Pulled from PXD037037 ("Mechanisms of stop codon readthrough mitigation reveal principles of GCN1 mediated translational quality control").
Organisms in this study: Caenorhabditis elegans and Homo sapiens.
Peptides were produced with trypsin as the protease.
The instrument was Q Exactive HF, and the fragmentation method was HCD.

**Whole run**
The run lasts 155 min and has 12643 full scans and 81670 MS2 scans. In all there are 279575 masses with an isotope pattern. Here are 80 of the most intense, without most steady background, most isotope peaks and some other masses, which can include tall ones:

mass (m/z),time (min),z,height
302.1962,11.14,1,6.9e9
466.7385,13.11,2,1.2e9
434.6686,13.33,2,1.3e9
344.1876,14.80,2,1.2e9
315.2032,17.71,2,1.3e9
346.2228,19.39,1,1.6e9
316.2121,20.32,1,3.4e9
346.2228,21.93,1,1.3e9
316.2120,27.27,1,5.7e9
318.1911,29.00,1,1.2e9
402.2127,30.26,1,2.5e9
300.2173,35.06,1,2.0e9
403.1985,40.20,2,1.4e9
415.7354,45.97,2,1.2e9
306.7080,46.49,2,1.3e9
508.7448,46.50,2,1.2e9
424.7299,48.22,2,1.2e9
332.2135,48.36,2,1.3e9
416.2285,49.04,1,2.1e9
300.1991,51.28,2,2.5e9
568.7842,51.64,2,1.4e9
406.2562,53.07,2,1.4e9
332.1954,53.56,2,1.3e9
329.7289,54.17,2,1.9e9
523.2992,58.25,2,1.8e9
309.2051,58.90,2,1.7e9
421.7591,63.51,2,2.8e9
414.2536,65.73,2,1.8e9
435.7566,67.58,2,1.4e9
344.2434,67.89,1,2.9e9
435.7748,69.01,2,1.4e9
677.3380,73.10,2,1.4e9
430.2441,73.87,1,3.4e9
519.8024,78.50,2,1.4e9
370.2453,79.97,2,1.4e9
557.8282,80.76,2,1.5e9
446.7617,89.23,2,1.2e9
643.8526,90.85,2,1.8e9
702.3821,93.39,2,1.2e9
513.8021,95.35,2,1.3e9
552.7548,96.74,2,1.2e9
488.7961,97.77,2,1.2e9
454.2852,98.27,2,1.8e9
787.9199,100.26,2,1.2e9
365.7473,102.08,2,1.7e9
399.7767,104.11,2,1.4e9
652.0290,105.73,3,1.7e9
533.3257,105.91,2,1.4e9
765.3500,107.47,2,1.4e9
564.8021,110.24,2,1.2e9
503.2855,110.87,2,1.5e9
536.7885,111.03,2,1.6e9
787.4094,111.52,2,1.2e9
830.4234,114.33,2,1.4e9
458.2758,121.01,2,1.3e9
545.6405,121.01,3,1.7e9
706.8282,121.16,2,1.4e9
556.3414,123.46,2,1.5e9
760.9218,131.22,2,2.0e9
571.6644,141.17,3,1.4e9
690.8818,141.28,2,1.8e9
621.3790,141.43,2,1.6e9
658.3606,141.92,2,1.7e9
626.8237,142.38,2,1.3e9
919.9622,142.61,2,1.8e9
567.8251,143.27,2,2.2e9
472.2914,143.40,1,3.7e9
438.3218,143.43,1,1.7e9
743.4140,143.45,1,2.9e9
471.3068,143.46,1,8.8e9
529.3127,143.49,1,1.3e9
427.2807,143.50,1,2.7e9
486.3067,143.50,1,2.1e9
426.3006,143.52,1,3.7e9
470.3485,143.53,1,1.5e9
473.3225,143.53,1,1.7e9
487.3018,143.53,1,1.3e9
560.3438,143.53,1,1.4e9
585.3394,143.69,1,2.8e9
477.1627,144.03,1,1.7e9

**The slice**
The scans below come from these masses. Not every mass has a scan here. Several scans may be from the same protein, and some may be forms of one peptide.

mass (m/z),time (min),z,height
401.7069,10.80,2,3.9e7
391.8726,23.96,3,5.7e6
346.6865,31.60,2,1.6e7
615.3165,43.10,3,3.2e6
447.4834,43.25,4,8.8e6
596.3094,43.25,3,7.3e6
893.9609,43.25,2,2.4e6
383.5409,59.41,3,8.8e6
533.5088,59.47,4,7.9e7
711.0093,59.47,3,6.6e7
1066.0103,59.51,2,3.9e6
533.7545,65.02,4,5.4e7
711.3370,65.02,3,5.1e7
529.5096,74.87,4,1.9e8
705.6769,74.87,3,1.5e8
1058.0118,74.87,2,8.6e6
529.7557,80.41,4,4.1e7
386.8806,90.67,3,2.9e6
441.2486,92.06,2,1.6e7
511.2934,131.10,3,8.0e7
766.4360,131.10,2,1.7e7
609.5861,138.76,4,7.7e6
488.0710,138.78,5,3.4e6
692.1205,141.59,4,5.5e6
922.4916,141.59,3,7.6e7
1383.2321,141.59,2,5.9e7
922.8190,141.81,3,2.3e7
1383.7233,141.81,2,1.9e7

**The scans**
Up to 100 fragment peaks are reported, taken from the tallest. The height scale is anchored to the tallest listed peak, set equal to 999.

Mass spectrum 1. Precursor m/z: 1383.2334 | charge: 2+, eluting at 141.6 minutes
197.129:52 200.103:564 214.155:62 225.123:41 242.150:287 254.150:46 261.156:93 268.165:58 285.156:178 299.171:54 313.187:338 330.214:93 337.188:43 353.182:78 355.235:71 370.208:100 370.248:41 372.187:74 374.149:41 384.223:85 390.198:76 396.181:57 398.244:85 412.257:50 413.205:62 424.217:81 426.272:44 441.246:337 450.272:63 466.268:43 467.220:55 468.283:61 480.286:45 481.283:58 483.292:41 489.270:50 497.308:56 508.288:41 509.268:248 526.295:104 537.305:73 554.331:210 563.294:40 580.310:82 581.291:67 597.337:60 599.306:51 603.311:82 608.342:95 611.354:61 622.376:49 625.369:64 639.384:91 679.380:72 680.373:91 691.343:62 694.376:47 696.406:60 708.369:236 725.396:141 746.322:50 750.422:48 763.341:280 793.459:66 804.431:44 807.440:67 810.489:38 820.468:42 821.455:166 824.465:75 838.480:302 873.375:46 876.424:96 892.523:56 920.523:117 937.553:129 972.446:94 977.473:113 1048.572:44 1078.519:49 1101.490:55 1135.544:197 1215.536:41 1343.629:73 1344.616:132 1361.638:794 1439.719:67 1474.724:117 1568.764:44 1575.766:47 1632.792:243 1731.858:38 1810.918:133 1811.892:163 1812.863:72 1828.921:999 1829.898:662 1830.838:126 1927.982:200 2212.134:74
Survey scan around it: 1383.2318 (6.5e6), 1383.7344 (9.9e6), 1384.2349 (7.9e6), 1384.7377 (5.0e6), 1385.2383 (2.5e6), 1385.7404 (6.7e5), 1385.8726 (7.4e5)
Proposed peptide: AQIQIGNIVPVGTLPEGTTIC(cam)NVENK
P(correct): 99%
Competing matches: none
From: Large ribosomal subunit protein uL2 (rpl-8, Q9XVF7)
Peak annotations: int VP 197.13, b2 200.10, int QI-CO 214.16, int QI 242.15, int PVG 254.15, y2 261.16, int IGN 285.16, int QIG 299.17, b3 313.19, int IQI 355.24, int QIQ 370.21, y3-H2O 372.19, int C(cam)NV 374.15, int GNIV 384.22, y3 390.20, int IQIG 412.26, b4-NH3 424.22, b4 441.25, int PVGTL 468.28, int QIQI 483.29, y4 489.27, b5-NH3 537.31, b5 554.33, int PEGTTI 599.31, y5 603.31, b6 611.35, b7-NH3 708.37, b7 725.40, y6-NH3 746.32, y6 763.34, a8 810.49, b8-H2O 820.47, b8-NH3 821.46, b8 838.48, y7 876.42, b9-NH3 920.52, b9 937.55, y8 977.47, y9 1078.52, y10 1135.54, y12-H2O 1343.63, y12-NH3 1344.62, y12 1361.64, y13 1474.72, y14 1575.77, y15 1632.79, y16 1731.86, y17-H2O 1810.92, y17-NH3 1811.89, y17 1828.92, y18 1927.98, y21 2212.13

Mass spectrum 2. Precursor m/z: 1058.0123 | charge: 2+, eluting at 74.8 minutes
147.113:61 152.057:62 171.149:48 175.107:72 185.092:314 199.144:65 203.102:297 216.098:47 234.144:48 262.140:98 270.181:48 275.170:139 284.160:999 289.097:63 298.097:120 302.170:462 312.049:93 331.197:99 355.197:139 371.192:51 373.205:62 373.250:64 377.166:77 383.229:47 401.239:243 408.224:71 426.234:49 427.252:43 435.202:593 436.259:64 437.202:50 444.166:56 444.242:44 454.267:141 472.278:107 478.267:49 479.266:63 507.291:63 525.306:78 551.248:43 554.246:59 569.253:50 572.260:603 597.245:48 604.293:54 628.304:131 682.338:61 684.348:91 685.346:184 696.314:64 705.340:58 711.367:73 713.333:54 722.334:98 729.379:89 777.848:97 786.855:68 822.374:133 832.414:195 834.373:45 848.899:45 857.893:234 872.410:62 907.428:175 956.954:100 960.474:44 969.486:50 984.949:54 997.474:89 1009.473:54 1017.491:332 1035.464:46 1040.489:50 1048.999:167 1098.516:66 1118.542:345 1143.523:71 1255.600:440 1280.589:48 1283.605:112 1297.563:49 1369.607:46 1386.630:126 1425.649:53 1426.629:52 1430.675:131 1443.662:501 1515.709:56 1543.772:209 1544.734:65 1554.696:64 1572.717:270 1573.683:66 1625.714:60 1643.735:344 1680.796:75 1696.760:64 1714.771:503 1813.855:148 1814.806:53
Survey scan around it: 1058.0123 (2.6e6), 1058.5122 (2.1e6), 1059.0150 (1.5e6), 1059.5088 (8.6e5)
Proposed peptide: TTVVAAEGMHTGQFIHC(cam)GAK
P(correct): 99%
Competing matches: none
From: Large ribosomal subunit protein uL2 (rpl-8, Q9XVF7)
Peak annotations: y1 147.11, int VV-CO 171.15, a2 175.11, b2-H2O 185.09, int VV 199.14, b2 203.10, int VVA 270.18, y3 275.17, b3-H2O 284.16, int C(cam)GA 289.10, int HC(cam) 298.10, b3 302.17, int VAAE 371.19, b4-H2O 383.23, b4 401.24, y4 435.20, b5-H2O 454.27, b5 472.28, b6-H2O 525.31, y5 572.26, y11^2 628.30, y6 685.35, b8-H2O 711.37, y13-H2O^2 713.33, y13^2 722.33, b8 729.38, y14-H2O^2 777.85, y14^2 786.86, y15^2 822.37, y7 832.41, y16^2 857.89, y17^2 907.43, y18^2 956.95, y8 960.47, a10 969.49, b19^2 984.95, b10 997.47, y9 1017.49, parent-H2O^2 1049.00, b11 1098.52, y10 1118.54, y11 1255.60, b13 1283.61, y12-NH3 1369.61, y12 1386.63, y13-H2O 1425.65, y13-NH3 1426.63, b14 1430.68, y13 1443.66, b15 1543.77, y14-H2O 1554.70, y14 1572.72, y15-H2O 1625.71, y15 1643.74, b16 1680.80, y16-H2O 1696.76, y16 1714.77, y17 1813.86

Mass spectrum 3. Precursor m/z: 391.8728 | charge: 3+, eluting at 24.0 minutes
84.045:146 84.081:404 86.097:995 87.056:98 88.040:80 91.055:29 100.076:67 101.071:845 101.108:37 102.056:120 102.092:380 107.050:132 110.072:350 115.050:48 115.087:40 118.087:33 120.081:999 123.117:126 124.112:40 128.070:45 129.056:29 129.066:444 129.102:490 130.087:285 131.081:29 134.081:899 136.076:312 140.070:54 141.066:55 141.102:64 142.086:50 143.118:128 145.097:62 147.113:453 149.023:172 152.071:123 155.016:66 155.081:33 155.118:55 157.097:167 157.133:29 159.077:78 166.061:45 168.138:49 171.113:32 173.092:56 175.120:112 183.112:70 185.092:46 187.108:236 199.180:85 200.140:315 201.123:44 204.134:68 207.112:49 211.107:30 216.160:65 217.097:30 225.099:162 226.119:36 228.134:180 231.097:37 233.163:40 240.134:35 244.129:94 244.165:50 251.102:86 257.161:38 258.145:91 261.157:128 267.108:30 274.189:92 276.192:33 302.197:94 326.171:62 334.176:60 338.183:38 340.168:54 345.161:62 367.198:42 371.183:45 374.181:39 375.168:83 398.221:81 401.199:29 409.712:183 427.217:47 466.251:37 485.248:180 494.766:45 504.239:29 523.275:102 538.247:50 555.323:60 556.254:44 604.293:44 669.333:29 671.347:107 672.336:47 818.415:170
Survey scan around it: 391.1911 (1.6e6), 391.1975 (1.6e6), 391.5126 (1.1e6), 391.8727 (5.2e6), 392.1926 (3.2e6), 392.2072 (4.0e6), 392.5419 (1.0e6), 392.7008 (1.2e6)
Proposed peptide: GAGGIFK(cm)SHNK
P(correct): 75%
Competing matches: anything else - 25%
From: Large ribosomal subunit protein uL2 (rpl-8, Q9XVF7), if the peptide is right
Peak annotations: imm K-NH3 84.08, imm L/I 86.10, imm N 87.06, a2 101.07, imm K 101.11, imm H 110.07, int GG 115.05, imm F 120.08, b2 129.07, y1-H2O 129.10, y1-NH3 130.09, y2^2 131.08, int GI-CO 143.12, y1 147.11, int GI 171.11, b4-H2O 225.10, int GGI 228.13, y2-NH3 244.13, y2 261.16, int FK(cm) 334.18, b5-H2O 338.18, y6-NH3^2 401.20, y6^2 409.71, y7^2 466.25, y4 485.25, y8^2 494.77, y9^2 523.28, y5 671.35, b7-NH3 672.34, y6 818.42

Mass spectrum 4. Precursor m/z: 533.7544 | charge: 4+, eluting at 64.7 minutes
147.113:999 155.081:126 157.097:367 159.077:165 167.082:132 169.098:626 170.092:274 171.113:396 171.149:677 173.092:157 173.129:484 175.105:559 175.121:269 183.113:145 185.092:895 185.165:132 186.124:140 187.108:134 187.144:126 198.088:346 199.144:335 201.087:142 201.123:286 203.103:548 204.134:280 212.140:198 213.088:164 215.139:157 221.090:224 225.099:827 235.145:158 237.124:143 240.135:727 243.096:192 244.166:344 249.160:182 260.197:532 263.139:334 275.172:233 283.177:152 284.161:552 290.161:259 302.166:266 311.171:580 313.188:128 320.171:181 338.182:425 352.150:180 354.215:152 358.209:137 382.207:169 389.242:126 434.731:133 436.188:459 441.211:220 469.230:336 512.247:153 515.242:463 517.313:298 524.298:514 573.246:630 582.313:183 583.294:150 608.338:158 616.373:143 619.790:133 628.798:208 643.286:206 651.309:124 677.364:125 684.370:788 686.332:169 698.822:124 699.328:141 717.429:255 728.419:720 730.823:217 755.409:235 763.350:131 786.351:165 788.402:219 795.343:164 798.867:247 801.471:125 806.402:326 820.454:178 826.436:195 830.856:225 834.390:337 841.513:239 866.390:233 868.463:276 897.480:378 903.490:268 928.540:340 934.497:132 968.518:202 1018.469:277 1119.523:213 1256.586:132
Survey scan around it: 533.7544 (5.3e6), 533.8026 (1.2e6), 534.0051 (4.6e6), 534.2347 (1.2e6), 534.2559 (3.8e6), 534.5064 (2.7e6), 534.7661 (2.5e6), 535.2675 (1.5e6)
Proposed peptide: unassigned

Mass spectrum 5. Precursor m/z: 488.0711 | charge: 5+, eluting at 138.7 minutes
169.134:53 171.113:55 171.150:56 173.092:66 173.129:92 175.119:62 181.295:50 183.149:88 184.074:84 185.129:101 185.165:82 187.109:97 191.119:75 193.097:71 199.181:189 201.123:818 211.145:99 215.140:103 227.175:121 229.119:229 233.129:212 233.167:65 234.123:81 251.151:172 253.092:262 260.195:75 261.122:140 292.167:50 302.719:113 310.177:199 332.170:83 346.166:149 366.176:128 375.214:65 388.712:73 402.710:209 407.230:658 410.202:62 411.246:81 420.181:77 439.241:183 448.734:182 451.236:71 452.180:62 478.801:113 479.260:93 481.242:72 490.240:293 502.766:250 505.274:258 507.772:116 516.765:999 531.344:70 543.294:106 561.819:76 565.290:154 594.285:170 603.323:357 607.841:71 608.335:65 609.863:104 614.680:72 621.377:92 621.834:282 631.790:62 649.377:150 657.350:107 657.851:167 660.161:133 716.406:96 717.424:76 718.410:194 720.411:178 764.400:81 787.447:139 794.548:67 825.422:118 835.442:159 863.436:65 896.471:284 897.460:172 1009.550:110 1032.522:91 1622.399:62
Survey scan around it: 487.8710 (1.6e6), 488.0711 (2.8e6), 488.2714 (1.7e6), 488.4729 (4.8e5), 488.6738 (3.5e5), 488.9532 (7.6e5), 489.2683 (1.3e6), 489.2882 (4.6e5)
Proposed peptide: DIIHDPGRGAPLAIIAFRDPYK picked at isotope +1
P(correct): 99%
Competing matches: none
From: Large ribosomal subunit protein uL2 (rpl-8, Q9XVF7)
Peak annotations: int PL-CO 183.15, int LA 185.13, int II-CO 199.18, a2 201.12, int PL 211.15, int II 227.18, b2 229.12, int PY-CO 233.13, int IH 251.15, int HD 253.09, int PY 261.12, y2-H2O 292.17, y2 310.18, int IHD 366.18, int AFR 375.21, y3 407.23, int PGRGA 439.24, y7^2 448.73, b4 479.26, b9^2 481.24, int AFRD 490.24, y8^2 505.27, b10^2 516.77, y9^2 561.82, b11^2 565.29, b5 594.29, y17^3 614.68, b12^2 621.83, b13^2 657.35, b13^2+i 657.85, y6 825.42, y7 896.47, y8 1009.55, b10 1032.52

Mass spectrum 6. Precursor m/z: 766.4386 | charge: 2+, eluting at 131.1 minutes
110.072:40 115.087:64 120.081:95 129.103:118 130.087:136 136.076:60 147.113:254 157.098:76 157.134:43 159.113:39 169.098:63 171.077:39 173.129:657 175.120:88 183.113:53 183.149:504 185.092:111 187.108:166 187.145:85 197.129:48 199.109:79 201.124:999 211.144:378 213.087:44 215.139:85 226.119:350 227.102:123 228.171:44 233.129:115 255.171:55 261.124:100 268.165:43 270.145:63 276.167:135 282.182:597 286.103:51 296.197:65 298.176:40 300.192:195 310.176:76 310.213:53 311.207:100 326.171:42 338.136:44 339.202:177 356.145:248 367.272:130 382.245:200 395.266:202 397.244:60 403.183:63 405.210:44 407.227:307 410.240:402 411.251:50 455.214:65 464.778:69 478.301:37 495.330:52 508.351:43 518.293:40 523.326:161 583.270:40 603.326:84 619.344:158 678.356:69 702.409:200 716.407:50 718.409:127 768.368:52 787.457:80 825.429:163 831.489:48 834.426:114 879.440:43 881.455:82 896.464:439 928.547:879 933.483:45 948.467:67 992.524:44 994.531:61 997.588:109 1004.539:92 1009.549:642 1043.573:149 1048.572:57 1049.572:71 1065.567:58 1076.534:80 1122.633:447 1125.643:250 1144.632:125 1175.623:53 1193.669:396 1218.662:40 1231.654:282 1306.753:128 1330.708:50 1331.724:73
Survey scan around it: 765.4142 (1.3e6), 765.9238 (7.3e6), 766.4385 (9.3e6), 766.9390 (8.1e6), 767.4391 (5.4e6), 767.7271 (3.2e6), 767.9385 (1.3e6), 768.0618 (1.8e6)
Proposed peptide: GAPLAIIAFRDPYK
P(correct): 99%
Competing matches: none
From: Large ribosomal subunit protein uL2 (rpl-8, Q9XVF7)
Peak annotations: imm F 120.08, y1-H2O 129.10, y1-NH3 130.09, imm Y 136.08, y1 147.11, b3 226.12, int APL 282.18, y2 310.18, a4 311.21, b4 339.20, a5 382.25, int PLAI 395.27, y3 407.23, b5 410.24, a6 495.33, int PLAII 508.35, b6 523.33, y5 678.36, y12^2 702.41, y6 825.43, y7-NH3 879.44, y7 896.46, y8-NH3 992.52, y8 1009.55, y9 1122.63, b11 1125.64, y10 1193.67, y11 1306.75

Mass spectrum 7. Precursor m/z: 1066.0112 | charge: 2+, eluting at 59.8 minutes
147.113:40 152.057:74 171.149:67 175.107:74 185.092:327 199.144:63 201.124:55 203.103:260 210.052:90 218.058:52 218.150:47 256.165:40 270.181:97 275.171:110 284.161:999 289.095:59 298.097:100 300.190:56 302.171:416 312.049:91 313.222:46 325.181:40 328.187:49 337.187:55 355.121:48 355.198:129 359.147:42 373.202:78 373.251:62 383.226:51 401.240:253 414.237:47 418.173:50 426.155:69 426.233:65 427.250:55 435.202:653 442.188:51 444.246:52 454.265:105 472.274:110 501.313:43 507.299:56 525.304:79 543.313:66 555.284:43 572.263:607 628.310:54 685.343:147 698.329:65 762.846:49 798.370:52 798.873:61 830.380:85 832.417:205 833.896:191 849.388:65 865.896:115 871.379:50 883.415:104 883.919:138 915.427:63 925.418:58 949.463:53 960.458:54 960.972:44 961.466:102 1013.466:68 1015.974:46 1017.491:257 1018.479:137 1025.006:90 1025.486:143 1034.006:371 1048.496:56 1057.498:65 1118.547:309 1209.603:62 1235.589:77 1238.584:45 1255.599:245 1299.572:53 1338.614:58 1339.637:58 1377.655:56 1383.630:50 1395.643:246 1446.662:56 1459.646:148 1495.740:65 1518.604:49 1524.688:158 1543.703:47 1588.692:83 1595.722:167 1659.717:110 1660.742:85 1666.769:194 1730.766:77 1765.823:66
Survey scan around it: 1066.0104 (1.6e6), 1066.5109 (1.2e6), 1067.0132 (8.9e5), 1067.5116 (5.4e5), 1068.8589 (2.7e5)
Relative to scan 2, the neutral mass is about 16.00 Da heavier. The peaks in common include that scan's y5, y6, y7, y8, y9, y10, y11 and y11^2. Shifted by that mass: scan 2's b10 to 1013.47, b14 to 1446.66, y13 to 1459.65, y14 to 1588.69, y15 to 1659.72.
Proposed peptide: TTVVAAEGM(ox)HTGQFIHC(cam)GAK
P(correct): 99%
Competing matches: none
From: Large ribosomal subunit protein uL2 (rpl-8, Q9XVF7)
Peak annotations: y1 147.11, int VV-CO 171.15, a2 175.11, b2-H2O 185.09, int VV 199.14, y2-NH3 201.12, b2 203.10, int C(cam)G 218.06, y2 218.15, int VVA 270.18, y3 275.17, b3-H2O 284.16, int C(cam)GA 289.10, int HC(cam) 298.10, int TVV 300.19, b3 302.17, b4-H2O 383.23, b4 401.24, y4-NH3 418.17, int HC(cam)GA 426.16, y4 435.20, b5-H2O 454.27, b5 472.27, b6-H2O 525.30, b6 543.31, y5 572.26, y11^2 628.31, y6 685.34, y15-CH4SO^2 798.37, y15-CH4SO^2+i 798.87, y15^2 830.38, y7 832.42, y16^2 865.90, y17^2 915.43, y8 960.46, b10 1013.47, y9 1017.49, parent-CH4SO^2 1034.01, parent-NH3^2 1057.50, y10 1118.55, y11-NH3 1238.58, y11 1255.60, b14 1446.66, y13 1459.65, y14 1588.69, y15 1659.72, y16-CH4SO 1666.77, y16 1730.77

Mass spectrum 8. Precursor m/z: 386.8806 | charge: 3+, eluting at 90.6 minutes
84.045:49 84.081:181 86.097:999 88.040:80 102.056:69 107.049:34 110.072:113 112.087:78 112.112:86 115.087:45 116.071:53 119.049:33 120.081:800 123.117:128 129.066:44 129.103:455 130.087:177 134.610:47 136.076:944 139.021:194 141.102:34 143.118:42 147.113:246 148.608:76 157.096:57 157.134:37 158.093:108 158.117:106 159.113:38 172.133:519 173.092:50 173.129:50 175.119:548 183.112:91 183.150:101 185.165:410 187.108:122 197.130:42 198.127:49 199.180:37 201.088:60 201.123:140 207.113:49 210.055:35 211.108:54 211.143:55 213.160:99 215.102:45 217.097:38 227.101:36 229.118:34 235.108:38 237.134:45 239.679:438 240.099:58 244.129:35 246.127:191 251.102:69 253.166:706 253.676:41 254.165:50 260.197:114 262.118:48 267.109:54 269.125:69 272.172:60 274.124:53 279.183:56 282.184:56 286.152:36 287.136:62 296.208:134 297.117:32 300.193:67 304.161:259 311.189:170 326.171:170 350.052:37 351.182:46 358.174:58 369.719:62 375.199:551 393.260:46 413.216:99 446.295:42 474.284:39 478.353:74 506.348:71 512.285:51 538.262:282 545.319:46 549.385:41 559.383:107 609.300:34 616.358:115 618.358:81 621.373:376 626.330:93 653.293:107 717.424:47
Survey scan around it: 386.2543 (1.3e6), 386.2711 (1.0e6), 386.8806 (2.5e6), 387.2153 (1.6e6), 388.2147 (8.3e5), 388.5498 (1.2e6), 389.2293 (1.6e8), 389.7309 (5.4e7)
Proposed peptide: (+26)-LRPLDYAER
P(correct): 75%
Competing matches: anything else - 25%
From: Large ribosomal subunit protein uL2 (rpl-8, Q9XVF7), if the peptide is right
Peak annotations: imm E-H2O 84.05, imm L/I 86.10, imm D 88.04, imm E 102.06, imm R-NH3 112.09, a1 112.11, imm Y 136.08, b2^2 148.61, y1-NH3 158.09, y1 175.12, b4^2 253.68, b2-NH3 279.18, y2-H2O 286.15, y2-NH3 287.14, b2 296.21, y2 304.16, b5^2 311.19, int PLD 326.17, y3-NH3 358.17, y3 375.20, b3 393.26, a4 478.35, b4 506.35, y4 538.26, b5 621.37, y5 653.29

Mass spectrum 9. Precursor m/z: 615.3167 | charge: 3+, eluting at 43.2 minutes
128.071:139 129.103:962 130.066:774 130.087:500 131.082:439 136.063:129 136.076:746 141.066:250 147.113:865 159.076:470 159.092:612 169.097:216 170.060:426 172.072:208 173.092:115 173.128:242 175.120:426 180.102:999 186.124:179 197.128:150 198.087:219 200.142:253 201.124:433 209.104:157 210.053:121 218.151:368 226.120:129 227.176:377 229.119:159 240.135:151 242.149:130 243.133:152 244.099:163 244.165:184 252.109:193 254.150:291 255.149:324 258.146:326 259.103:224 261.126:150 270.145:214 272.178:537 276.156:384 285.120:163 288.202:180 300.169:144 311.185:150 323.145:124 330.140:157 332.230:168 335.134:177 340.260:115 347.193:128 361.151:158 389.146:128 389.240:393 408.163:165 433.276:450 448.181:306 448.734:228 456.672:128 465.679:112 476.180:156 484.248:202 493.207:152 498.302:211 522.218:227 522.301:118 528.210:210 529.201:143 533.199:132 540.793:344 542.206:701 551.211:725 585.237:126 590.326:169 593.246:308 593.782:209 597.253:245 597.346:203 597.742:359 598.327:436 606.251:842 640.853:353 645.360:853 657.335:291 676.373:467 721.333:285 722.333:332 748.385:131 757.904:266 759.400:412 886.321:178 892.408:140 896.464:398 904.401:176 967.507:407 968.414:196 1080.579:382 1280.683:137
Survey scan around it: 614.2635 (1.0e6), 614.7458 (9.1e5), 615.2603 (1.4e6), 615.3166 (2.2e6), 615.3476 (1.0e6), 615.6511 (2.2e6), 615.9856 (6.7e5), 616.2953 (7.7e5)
Proposed peptide: ASGNYATVIAHNPDTK(cam)K
P(correct): 90%
Competing matches: none
From: Large ribosomal subunit protein uL2 (rpl-8, Q9XVF7)
Peak annotations: y1-H2O 129.10, y1-NH3 130.09, a2 131.08, imm Y 136.08, b2-H2O 141.07, y1 147.11, b2 159.08, b3-H2O 198.09, int SGN 259.10, int AHN 323.15, b4 330.14, y2 332.23, int GNY 335.13, y3 433.28, y7^2 448.73, b5-NH3 476.18, y8^2 484.25, b5 493.21, y9^2 540.79, y10^2 590.33, y11^2 640.85, y5 645.36, y12^2 676.37, y13^2 757.90, y6 759.40, y7 896.46, y8 967.51, y9 1080.58, y11 1280.68

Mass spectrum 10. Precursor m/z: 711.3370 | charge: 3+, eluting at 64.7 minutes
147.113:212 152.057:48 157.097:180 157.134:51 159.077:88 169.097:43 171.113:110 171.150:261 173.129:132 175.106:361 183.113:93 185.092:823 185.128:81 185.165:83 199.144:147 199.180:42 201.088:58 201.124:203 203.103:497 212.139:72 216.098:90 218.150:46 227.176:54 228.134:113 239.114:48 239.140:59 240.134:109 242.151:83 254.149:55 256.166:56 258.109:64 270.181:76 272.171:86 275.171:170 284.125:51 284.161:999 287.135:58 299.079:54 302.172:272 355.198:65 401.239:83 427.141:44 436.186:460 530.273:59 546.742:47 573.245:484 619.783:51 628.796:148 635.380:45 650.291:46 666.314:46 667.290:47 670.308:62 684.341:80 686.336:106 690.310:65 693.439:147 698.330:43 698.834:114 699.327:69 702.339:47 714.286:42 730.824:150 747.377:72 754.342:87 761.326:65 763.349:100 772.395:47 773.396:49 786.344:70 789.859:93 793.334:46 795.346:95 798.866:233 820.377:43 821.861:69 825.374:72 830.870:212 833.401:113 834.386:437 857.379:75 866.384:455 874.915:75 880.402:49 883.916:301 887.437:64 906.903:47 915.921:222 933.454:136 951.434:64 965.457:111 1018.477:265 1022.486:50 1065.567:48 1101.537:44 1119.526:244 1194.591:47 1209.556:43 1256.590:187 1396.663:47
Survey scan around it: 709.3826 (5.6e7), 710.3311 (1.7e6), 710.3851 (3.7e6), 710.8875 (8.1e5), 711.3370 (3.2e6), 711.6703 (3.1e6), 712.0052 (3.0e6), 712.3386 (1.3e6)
Proposed peptide: unidentified

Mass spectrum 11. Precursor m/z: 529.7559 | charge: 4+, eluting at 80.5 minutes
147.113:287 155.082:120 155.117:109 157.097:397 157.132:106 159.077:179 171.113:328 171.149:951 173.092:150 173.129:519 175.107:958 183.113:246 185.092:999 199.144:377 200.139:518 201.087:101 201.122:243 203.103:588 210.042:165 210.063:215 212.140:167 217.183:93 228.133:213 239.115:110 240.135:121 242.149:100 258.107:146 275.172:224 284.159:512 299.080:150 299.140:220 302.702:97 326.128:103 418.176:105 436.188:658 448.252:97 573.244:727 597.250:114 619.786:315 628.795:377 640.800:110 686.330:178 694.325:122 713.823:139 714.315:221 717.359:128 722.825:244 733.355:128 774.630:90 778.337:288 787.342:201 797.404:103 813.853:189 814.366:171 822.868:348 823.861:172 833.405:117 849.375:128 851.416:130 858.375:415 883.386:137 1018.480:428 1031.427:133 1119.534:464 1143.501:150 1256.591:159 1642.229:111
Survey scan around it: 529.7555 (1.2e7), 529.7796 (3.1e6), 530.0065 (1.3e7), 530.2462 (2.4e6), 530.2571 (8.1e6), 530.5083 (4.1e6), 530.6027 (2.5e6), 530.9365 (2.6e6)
Proposed peptide: no reliable match

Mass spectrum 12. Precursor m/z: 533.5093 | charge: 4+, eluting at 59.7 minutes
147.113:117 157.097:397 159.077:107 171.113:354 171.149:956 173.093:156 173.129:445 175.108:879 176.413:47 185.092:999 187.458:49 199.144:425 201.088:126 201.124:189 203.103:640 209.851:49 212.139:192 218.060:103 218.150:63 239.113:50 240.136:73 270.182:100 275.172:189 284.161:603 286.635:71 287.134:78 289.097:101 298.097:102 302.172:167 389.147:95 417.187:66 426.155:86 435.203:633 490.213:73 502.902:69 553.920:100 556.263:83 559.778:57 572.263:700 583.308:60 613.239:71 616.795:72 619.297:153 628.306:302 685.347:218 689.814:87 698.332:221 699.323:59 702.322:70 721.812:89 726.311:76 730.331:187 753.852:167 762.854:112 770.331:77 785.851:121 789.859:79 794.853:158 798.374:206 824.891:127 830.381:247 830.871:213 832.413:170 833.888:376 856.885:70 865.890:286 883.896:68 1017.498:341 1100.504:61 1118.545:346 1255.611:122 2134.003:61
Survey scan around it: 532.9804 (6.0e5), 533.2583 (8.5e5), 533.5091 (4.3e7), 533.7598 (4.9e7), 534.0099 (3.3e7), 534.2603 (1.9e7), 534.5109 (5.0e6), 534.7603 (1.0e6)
Same neutral mass as scan 7, in a different charge state and at about the same time. Recurring here: that scan's y6, y7, y9, y10, y11, y11^2, y15^2 and y16^2.
Proposed peptide: TTVVAAEGM(ox)HTGQFIHC(cam)GAK
P(correct): 99%
Competing matches: none
From: Large ribosomal subunit protein uL2 (rpl-8, Q9XVF7)
Peak annotations: y1 147.11, int TG 159.08, int VA 171.11, int VV-CO 171.15, int AE-CO 173.09, a2 175.11, b2-H2O 185.09, int VV 199.14, int AE 201.09, y2-NH3 201.12, b2 203.10, int C(cam)G 218.06, y2 218.15, int HT 239.11, int VVA 270.18, y3 275.17, b3-H2O 284.16, y5^2 286.64, int TGQ 287.13, int C(cam)GA 289.10, int HC(cam) 298.10, b3 302.17, int HC(cam)GA 426.16, y4 435.20, y15^3 553.92, y10^2 559.78, y5 572.26, y11-H2O^2 619.30, y11^2 628.31, y6 685.35, y13-CH4SO^2 698.33, y13^2 730.33, y14-CH4SO^2 762.85, y14-H2O^2 785.85, y14^2 794.85, y15-CH4SO^2 798.37, y15^2 830.38, y7 832.41, y16-H2O^2 856.89, y16^2 865.89, y9 1017.50, y10 1118.55, y11 1255.61

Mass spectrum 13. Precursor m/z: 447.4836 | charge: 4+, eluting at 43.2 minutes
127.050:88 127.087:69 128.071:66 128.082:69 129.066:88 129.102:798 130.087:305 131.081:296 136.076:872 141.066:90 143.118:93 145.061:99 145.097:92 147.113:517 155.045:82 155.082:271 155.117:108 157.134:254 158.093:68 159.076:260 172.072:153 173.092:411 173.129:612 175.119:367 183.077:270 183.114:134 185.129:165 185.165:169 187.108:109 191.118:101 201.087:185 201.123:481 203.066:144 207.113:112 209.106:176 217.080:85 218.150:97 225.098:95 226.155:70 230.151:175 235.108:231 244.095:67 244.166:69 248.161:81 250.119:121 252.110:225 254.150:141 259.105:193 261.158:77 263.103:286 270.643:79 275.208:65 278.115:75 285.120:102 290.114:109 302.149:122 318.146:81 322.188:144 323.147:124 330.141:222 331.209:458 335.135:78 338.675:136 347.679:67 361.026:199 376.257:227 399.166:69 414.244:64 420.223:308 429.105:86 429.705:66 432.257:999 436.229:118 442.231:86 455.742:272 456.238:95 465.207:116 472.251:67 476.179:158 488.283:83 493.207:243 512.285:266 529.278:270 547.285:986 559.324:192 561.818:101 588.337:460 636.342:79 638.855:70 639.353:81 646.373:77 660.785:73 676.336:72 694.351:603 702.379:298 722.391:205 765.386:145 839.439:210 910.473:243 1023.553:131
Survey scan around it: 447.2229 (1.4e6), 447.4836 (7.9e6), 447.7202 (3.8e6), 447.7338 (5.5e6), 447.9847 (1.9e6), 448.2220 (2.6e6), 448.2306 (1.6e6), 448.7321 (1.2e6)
Compared with scan 9, the neutral mass is about 57.02 Da lighter. Shared peaks include that scan's b2, b4, b5 and y1. Moved by the same mass: scan 9's y2 to 275.21, y3 to 376.26, y5 to 588.34, y6 to 702.38, y7 to 839.44.
Proposed peptide: ASGNYATVIAHNPDTKK
P(correct): 99%
Competing matches: none
From: Large ribosomal subunit protein uL2 (rpl-8, Q9XVF7)
Peak annotations: y1-H2O 129.10, y1-NH3 130.09, a2 131.08, imm Y 136.08, b2-H2O 141.07, y1 147.11, b2 159.08, int SGN 259.11, y2 275.21, a4 302.15, int IAH 322.19, int AHN 323.15, b4 330.14, int GNY 335.14, y3 376.26, y7^2 420.22, int IAHN 436.23, int PDTK 442.23, y8^2 455.74, a5 465.21, b5-NH3 476.18, b5 493.21, y9^2 512.29, y10^2 561.82, y5 588.34, y12-H2O^2 638.86, y12-NH3^2 639.35, y6 702.38, y7 839.44, y8 910.47, y9 1023.55

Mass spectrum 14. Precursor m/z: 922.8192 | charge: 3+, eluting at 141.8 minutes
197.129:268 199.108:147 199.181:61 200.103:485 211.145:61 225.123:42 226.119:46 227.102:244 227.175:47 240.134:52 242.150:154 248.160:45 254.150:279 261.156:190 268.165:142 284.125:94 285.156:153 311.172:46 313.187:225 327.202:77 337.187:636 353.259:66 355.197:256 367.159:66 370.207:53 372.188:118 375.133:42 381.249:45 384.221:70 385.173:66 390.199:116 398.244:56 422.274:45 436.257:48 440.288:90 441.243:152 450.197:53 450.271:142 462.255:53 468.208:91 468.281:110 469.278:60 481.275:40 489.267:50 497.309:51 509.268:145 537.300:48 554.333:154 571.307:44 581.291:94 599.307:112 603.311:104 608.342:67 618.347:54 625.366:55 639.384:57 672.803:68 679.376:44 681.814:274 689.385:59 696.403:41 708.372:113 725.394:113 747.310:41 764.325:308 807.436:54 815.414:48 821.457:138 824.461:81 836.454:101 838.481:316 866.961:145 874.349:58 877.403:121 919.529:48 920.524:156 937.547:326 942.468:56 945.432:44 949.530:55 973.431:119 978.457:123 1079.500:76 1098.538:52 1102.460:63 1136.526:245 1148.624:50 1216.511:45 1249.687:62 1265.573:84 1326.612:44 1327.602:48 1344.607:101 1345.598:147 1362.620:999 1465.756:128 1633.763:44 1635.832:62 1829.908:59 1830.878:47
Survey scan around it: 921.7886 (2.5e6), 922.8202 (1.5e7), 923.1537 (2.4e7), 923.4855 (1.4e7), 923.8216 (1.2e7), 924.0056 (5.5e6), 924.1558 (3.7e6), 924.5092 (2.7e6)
Against scan 1, the neutral mass is about 0.98 Da heavier. Shared peaks include scan 1's b4, b5, b7, b8, b9, y2, y3 and y4. Moved by the same mass: that scan's y6 to 764.33, y7 to 877.40, y8 to 978.46, y9 to 1079.50, y10 to 1136.53.
Proposed peptide: AQIQIGNIVPVGTLPEGTTIC(cam)N(deam)VENK
P(correct): 99%
Competing matches: none
From: Large ribosomal subunit protein uL2 (rpl-8, Q9XVF7)
Peak annotations: int VP 197.13, int PE-CO 199.11, b2 200.10, int LP 211.15, int PE 227.10, int QI 242.15, int PVG 254.15, y2 261.16, int PEG 284.13, int IGN 285.16, b3 313.19, int NIV 327.20, int PVGT 355.20, int QIQ 370.21, y3-H2O 372.19, int C(cam)N(deam)V 375.13, int GNIV 384.22, int PEGT 385.17, y3 390.20, b4 441.24, int PVGTL 468.28, y4 489.27, b5-NH3 537.30, b5 554.33, int PEGTTI 599.31, y12-H2O^2 672.80, y12^2 681.81, b7-NH3 708.37, b7 725.39, y6 764.33, b8-NH3 821.46, b8 838.48, y7 877.40, b9-H2O 919.53, b9-NH3 920.52, b9 937.55, y8 978.46, y9 1079.50, y21-NH3^2 1098.54, y10 1136.53, y11 1265.57, y12-H2O 1344.61, y12-NH3 1345.60, y12 1362.62, y15 1633.76, y17 1829.91

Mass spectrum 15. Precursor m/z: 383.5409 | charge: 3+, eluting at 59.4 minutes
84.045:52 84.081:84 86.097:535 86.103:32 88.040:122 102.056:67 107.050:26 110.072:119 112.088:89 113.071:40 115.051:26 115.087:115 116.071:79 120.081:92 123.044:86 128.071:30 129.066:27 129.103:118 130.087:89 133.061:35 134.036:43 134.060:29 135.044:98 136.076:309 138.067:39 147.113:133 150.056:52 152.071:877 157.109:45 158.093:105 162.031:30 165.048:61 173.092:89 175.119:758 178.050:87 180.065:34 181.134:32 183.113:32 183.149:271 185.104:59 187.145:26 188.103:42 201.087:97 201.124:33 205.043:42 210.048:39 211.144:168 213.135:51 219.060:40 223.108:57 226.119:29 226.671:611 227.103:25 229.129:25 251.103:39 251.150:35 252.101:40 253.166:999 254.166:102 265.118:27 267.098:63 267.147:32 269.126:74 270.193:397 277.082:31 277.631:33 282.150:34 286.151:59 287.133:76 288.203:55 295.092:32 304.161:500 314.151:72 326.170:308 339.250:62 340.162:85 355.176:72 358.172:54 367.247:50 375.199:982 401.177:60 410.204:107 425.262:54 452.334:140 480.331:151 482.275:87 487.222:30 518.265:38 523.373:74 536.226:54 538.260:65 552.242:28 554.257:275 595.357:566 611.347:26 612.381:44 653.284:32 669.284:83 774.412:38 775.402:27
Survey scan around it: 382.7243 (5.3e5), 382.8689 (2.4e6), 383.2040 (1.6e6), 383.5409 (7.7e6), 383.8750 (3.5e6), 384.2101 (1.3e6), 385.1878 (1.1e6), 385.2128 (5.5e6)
Proposed peptide: unassigned

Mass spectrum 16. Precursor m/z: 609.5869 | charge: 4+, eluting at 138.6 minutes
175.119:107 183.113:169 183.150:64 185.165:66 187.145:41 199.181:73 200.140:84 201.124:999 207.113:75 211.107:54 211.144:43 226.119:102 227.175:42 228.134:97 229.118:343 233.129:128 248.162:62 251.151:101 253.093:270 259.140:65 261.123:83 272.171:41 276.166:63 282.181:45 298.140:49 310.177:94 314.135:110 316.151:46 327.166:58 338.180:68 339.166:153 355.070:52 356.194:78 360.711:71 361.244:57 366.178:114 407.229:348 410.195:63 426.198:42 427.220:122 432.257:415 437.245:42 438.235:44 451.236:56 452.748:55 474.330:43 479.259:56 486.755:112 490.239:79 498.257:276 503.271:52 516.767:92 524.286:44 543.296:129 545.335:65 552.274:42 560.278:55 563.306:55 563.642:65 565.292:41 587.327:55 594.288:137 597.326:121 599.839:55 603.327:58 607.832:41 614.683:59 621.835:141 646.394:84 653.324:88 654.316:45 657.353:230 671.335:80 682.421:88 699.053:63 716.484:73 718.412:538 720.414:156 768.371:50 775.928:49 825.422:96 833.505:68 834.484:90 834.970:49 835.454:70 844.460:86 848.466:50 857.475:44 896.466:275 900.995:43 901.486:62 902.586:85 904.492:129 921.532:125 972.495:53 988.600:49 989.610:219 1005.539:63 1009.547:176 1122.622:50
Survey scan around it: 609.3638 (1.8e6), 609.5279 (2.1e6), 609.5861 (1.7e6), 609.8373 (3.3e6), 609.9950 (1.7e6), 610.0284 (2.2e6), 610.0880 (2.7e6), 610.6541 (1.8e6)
Relative to scan 6, the neutral mass is about 903.46 Da heavier. Shared peaks include that scan's y2, y3, y6, y7, y8 and y9.
Proposed peptide: DIIHDPGRGAPLAIIAFRDPYK
P(correct): 99%
Competing matches: none
From: Large ribosomal subunit protein uL2 (rpl-8, Q9XVF7)
Peak annotations: a2 201.12, b2-H2O 211.11, int GAP 226.12, b2 229.12, int APL 282.18, y2 310.18, int IHD 366.18, y3 407.23, b4 479.26, int AFRD 490.24, b10^2 516.77, y19^4 524.29, b11^2 565.29, b5 594.29, y17^3 614.68, b12^2 621.84, b13^2 657.35, y6 825.42, y7 896.47, y17^2 921.53, y8 1009.55, y9 1122.62

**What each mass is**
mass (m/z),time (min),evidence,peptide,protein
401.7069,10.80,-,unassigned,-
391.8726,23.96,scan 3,GAGGIFK(cm)SHNK (uncertain),"rpl-8, if the peptide is right"
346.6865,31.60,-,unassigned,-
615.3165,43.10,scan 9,ASGNYATVIAHNPDTK(cam)K,rpl-8
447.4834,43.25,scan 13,ASGNYATVIAHNPDTKK,rpl-8
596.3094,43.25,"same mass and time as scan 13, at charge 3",ASGNYATVIAHNPDTKK,rpl-8
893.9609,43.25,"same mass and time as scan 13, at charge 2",ASGNYATVIAHNPDTKK,rpl-8
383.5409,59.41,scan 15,unassigned,-
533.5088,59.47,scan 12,TTVVAAEGM(ox)HTGQFIHC(cam)GAK,rpl-8
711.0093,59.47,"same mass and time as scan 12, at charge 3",TTVVAAEGM(ox)HTGQFIHC(cam)GAK,rpl-8
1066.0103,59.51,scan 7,TTVVAAEGM(ox)HTGQFIHC(cam)GAK,rpl-8
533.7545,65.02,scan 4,unassigned,-
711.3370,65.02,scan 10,unassigned,-
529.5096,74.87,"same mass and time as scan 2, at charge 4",TTVVAAEGMHTGQFIHC(cam)GAK,rpl-8
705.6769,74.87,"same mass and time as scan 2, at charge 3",TTVVAAEGMHTGQFIHC(cam)GAK,rpl-8
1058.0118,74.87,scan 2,TTVVAAEGMHTGQFIHC(cam)GAK,rpl-8
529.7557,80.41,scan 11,unassigned,-
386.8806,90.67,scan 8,(+26)-LRPLDYAER (uncertain),"rpl-8, if the peptide is right"
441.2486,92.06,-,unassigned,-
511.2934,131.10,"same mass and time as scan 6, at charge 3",GAPLAIIAFRDPYK,rpl-8
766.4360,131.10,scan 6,GAPLAIIAFRDPYK,rpl-8
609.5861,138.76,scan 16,DIIHDPGRGAPLAIIAFRDPYK,rpl-8
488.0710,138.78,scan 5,DIIHDPGRGAPLAIIAFRDPYK picked at isotope +1,rpl-8
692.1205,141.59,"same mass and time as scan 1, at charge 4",AQIQIGNIVPVGTLPEGTTIC(cam)NVENK,rpl-8
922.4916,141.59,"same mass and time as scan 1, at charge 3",AQIQIGNIVPVGTLPEGTTIC(cam)NVENK,rpl-8
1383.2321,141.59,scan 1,AQIQIGNIVPVGTLPEGTTIC(cam)NVENK,rpl-8
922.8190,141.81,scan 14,AQIQIGNIVPVGTLPEGTTIC(cam)N(deam)VENK,rpl-8
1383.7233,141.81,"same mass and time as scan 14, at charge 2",AQIQIGNIVPVGTLPEGTTIC(cam)N(deam)VENK,rpl-8

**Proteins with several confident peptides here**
- Scans 1, 2, 5, 6, 7, 9, 12, 13, 14 and 16: 5 peptides of Large ribosomal subunit protein uL2 (rpl-8, Q9XVF7). These scans cover residues 47-68, 74-119 and 129-145 of its 260 residues. Scans 3 and 8 may belong here too.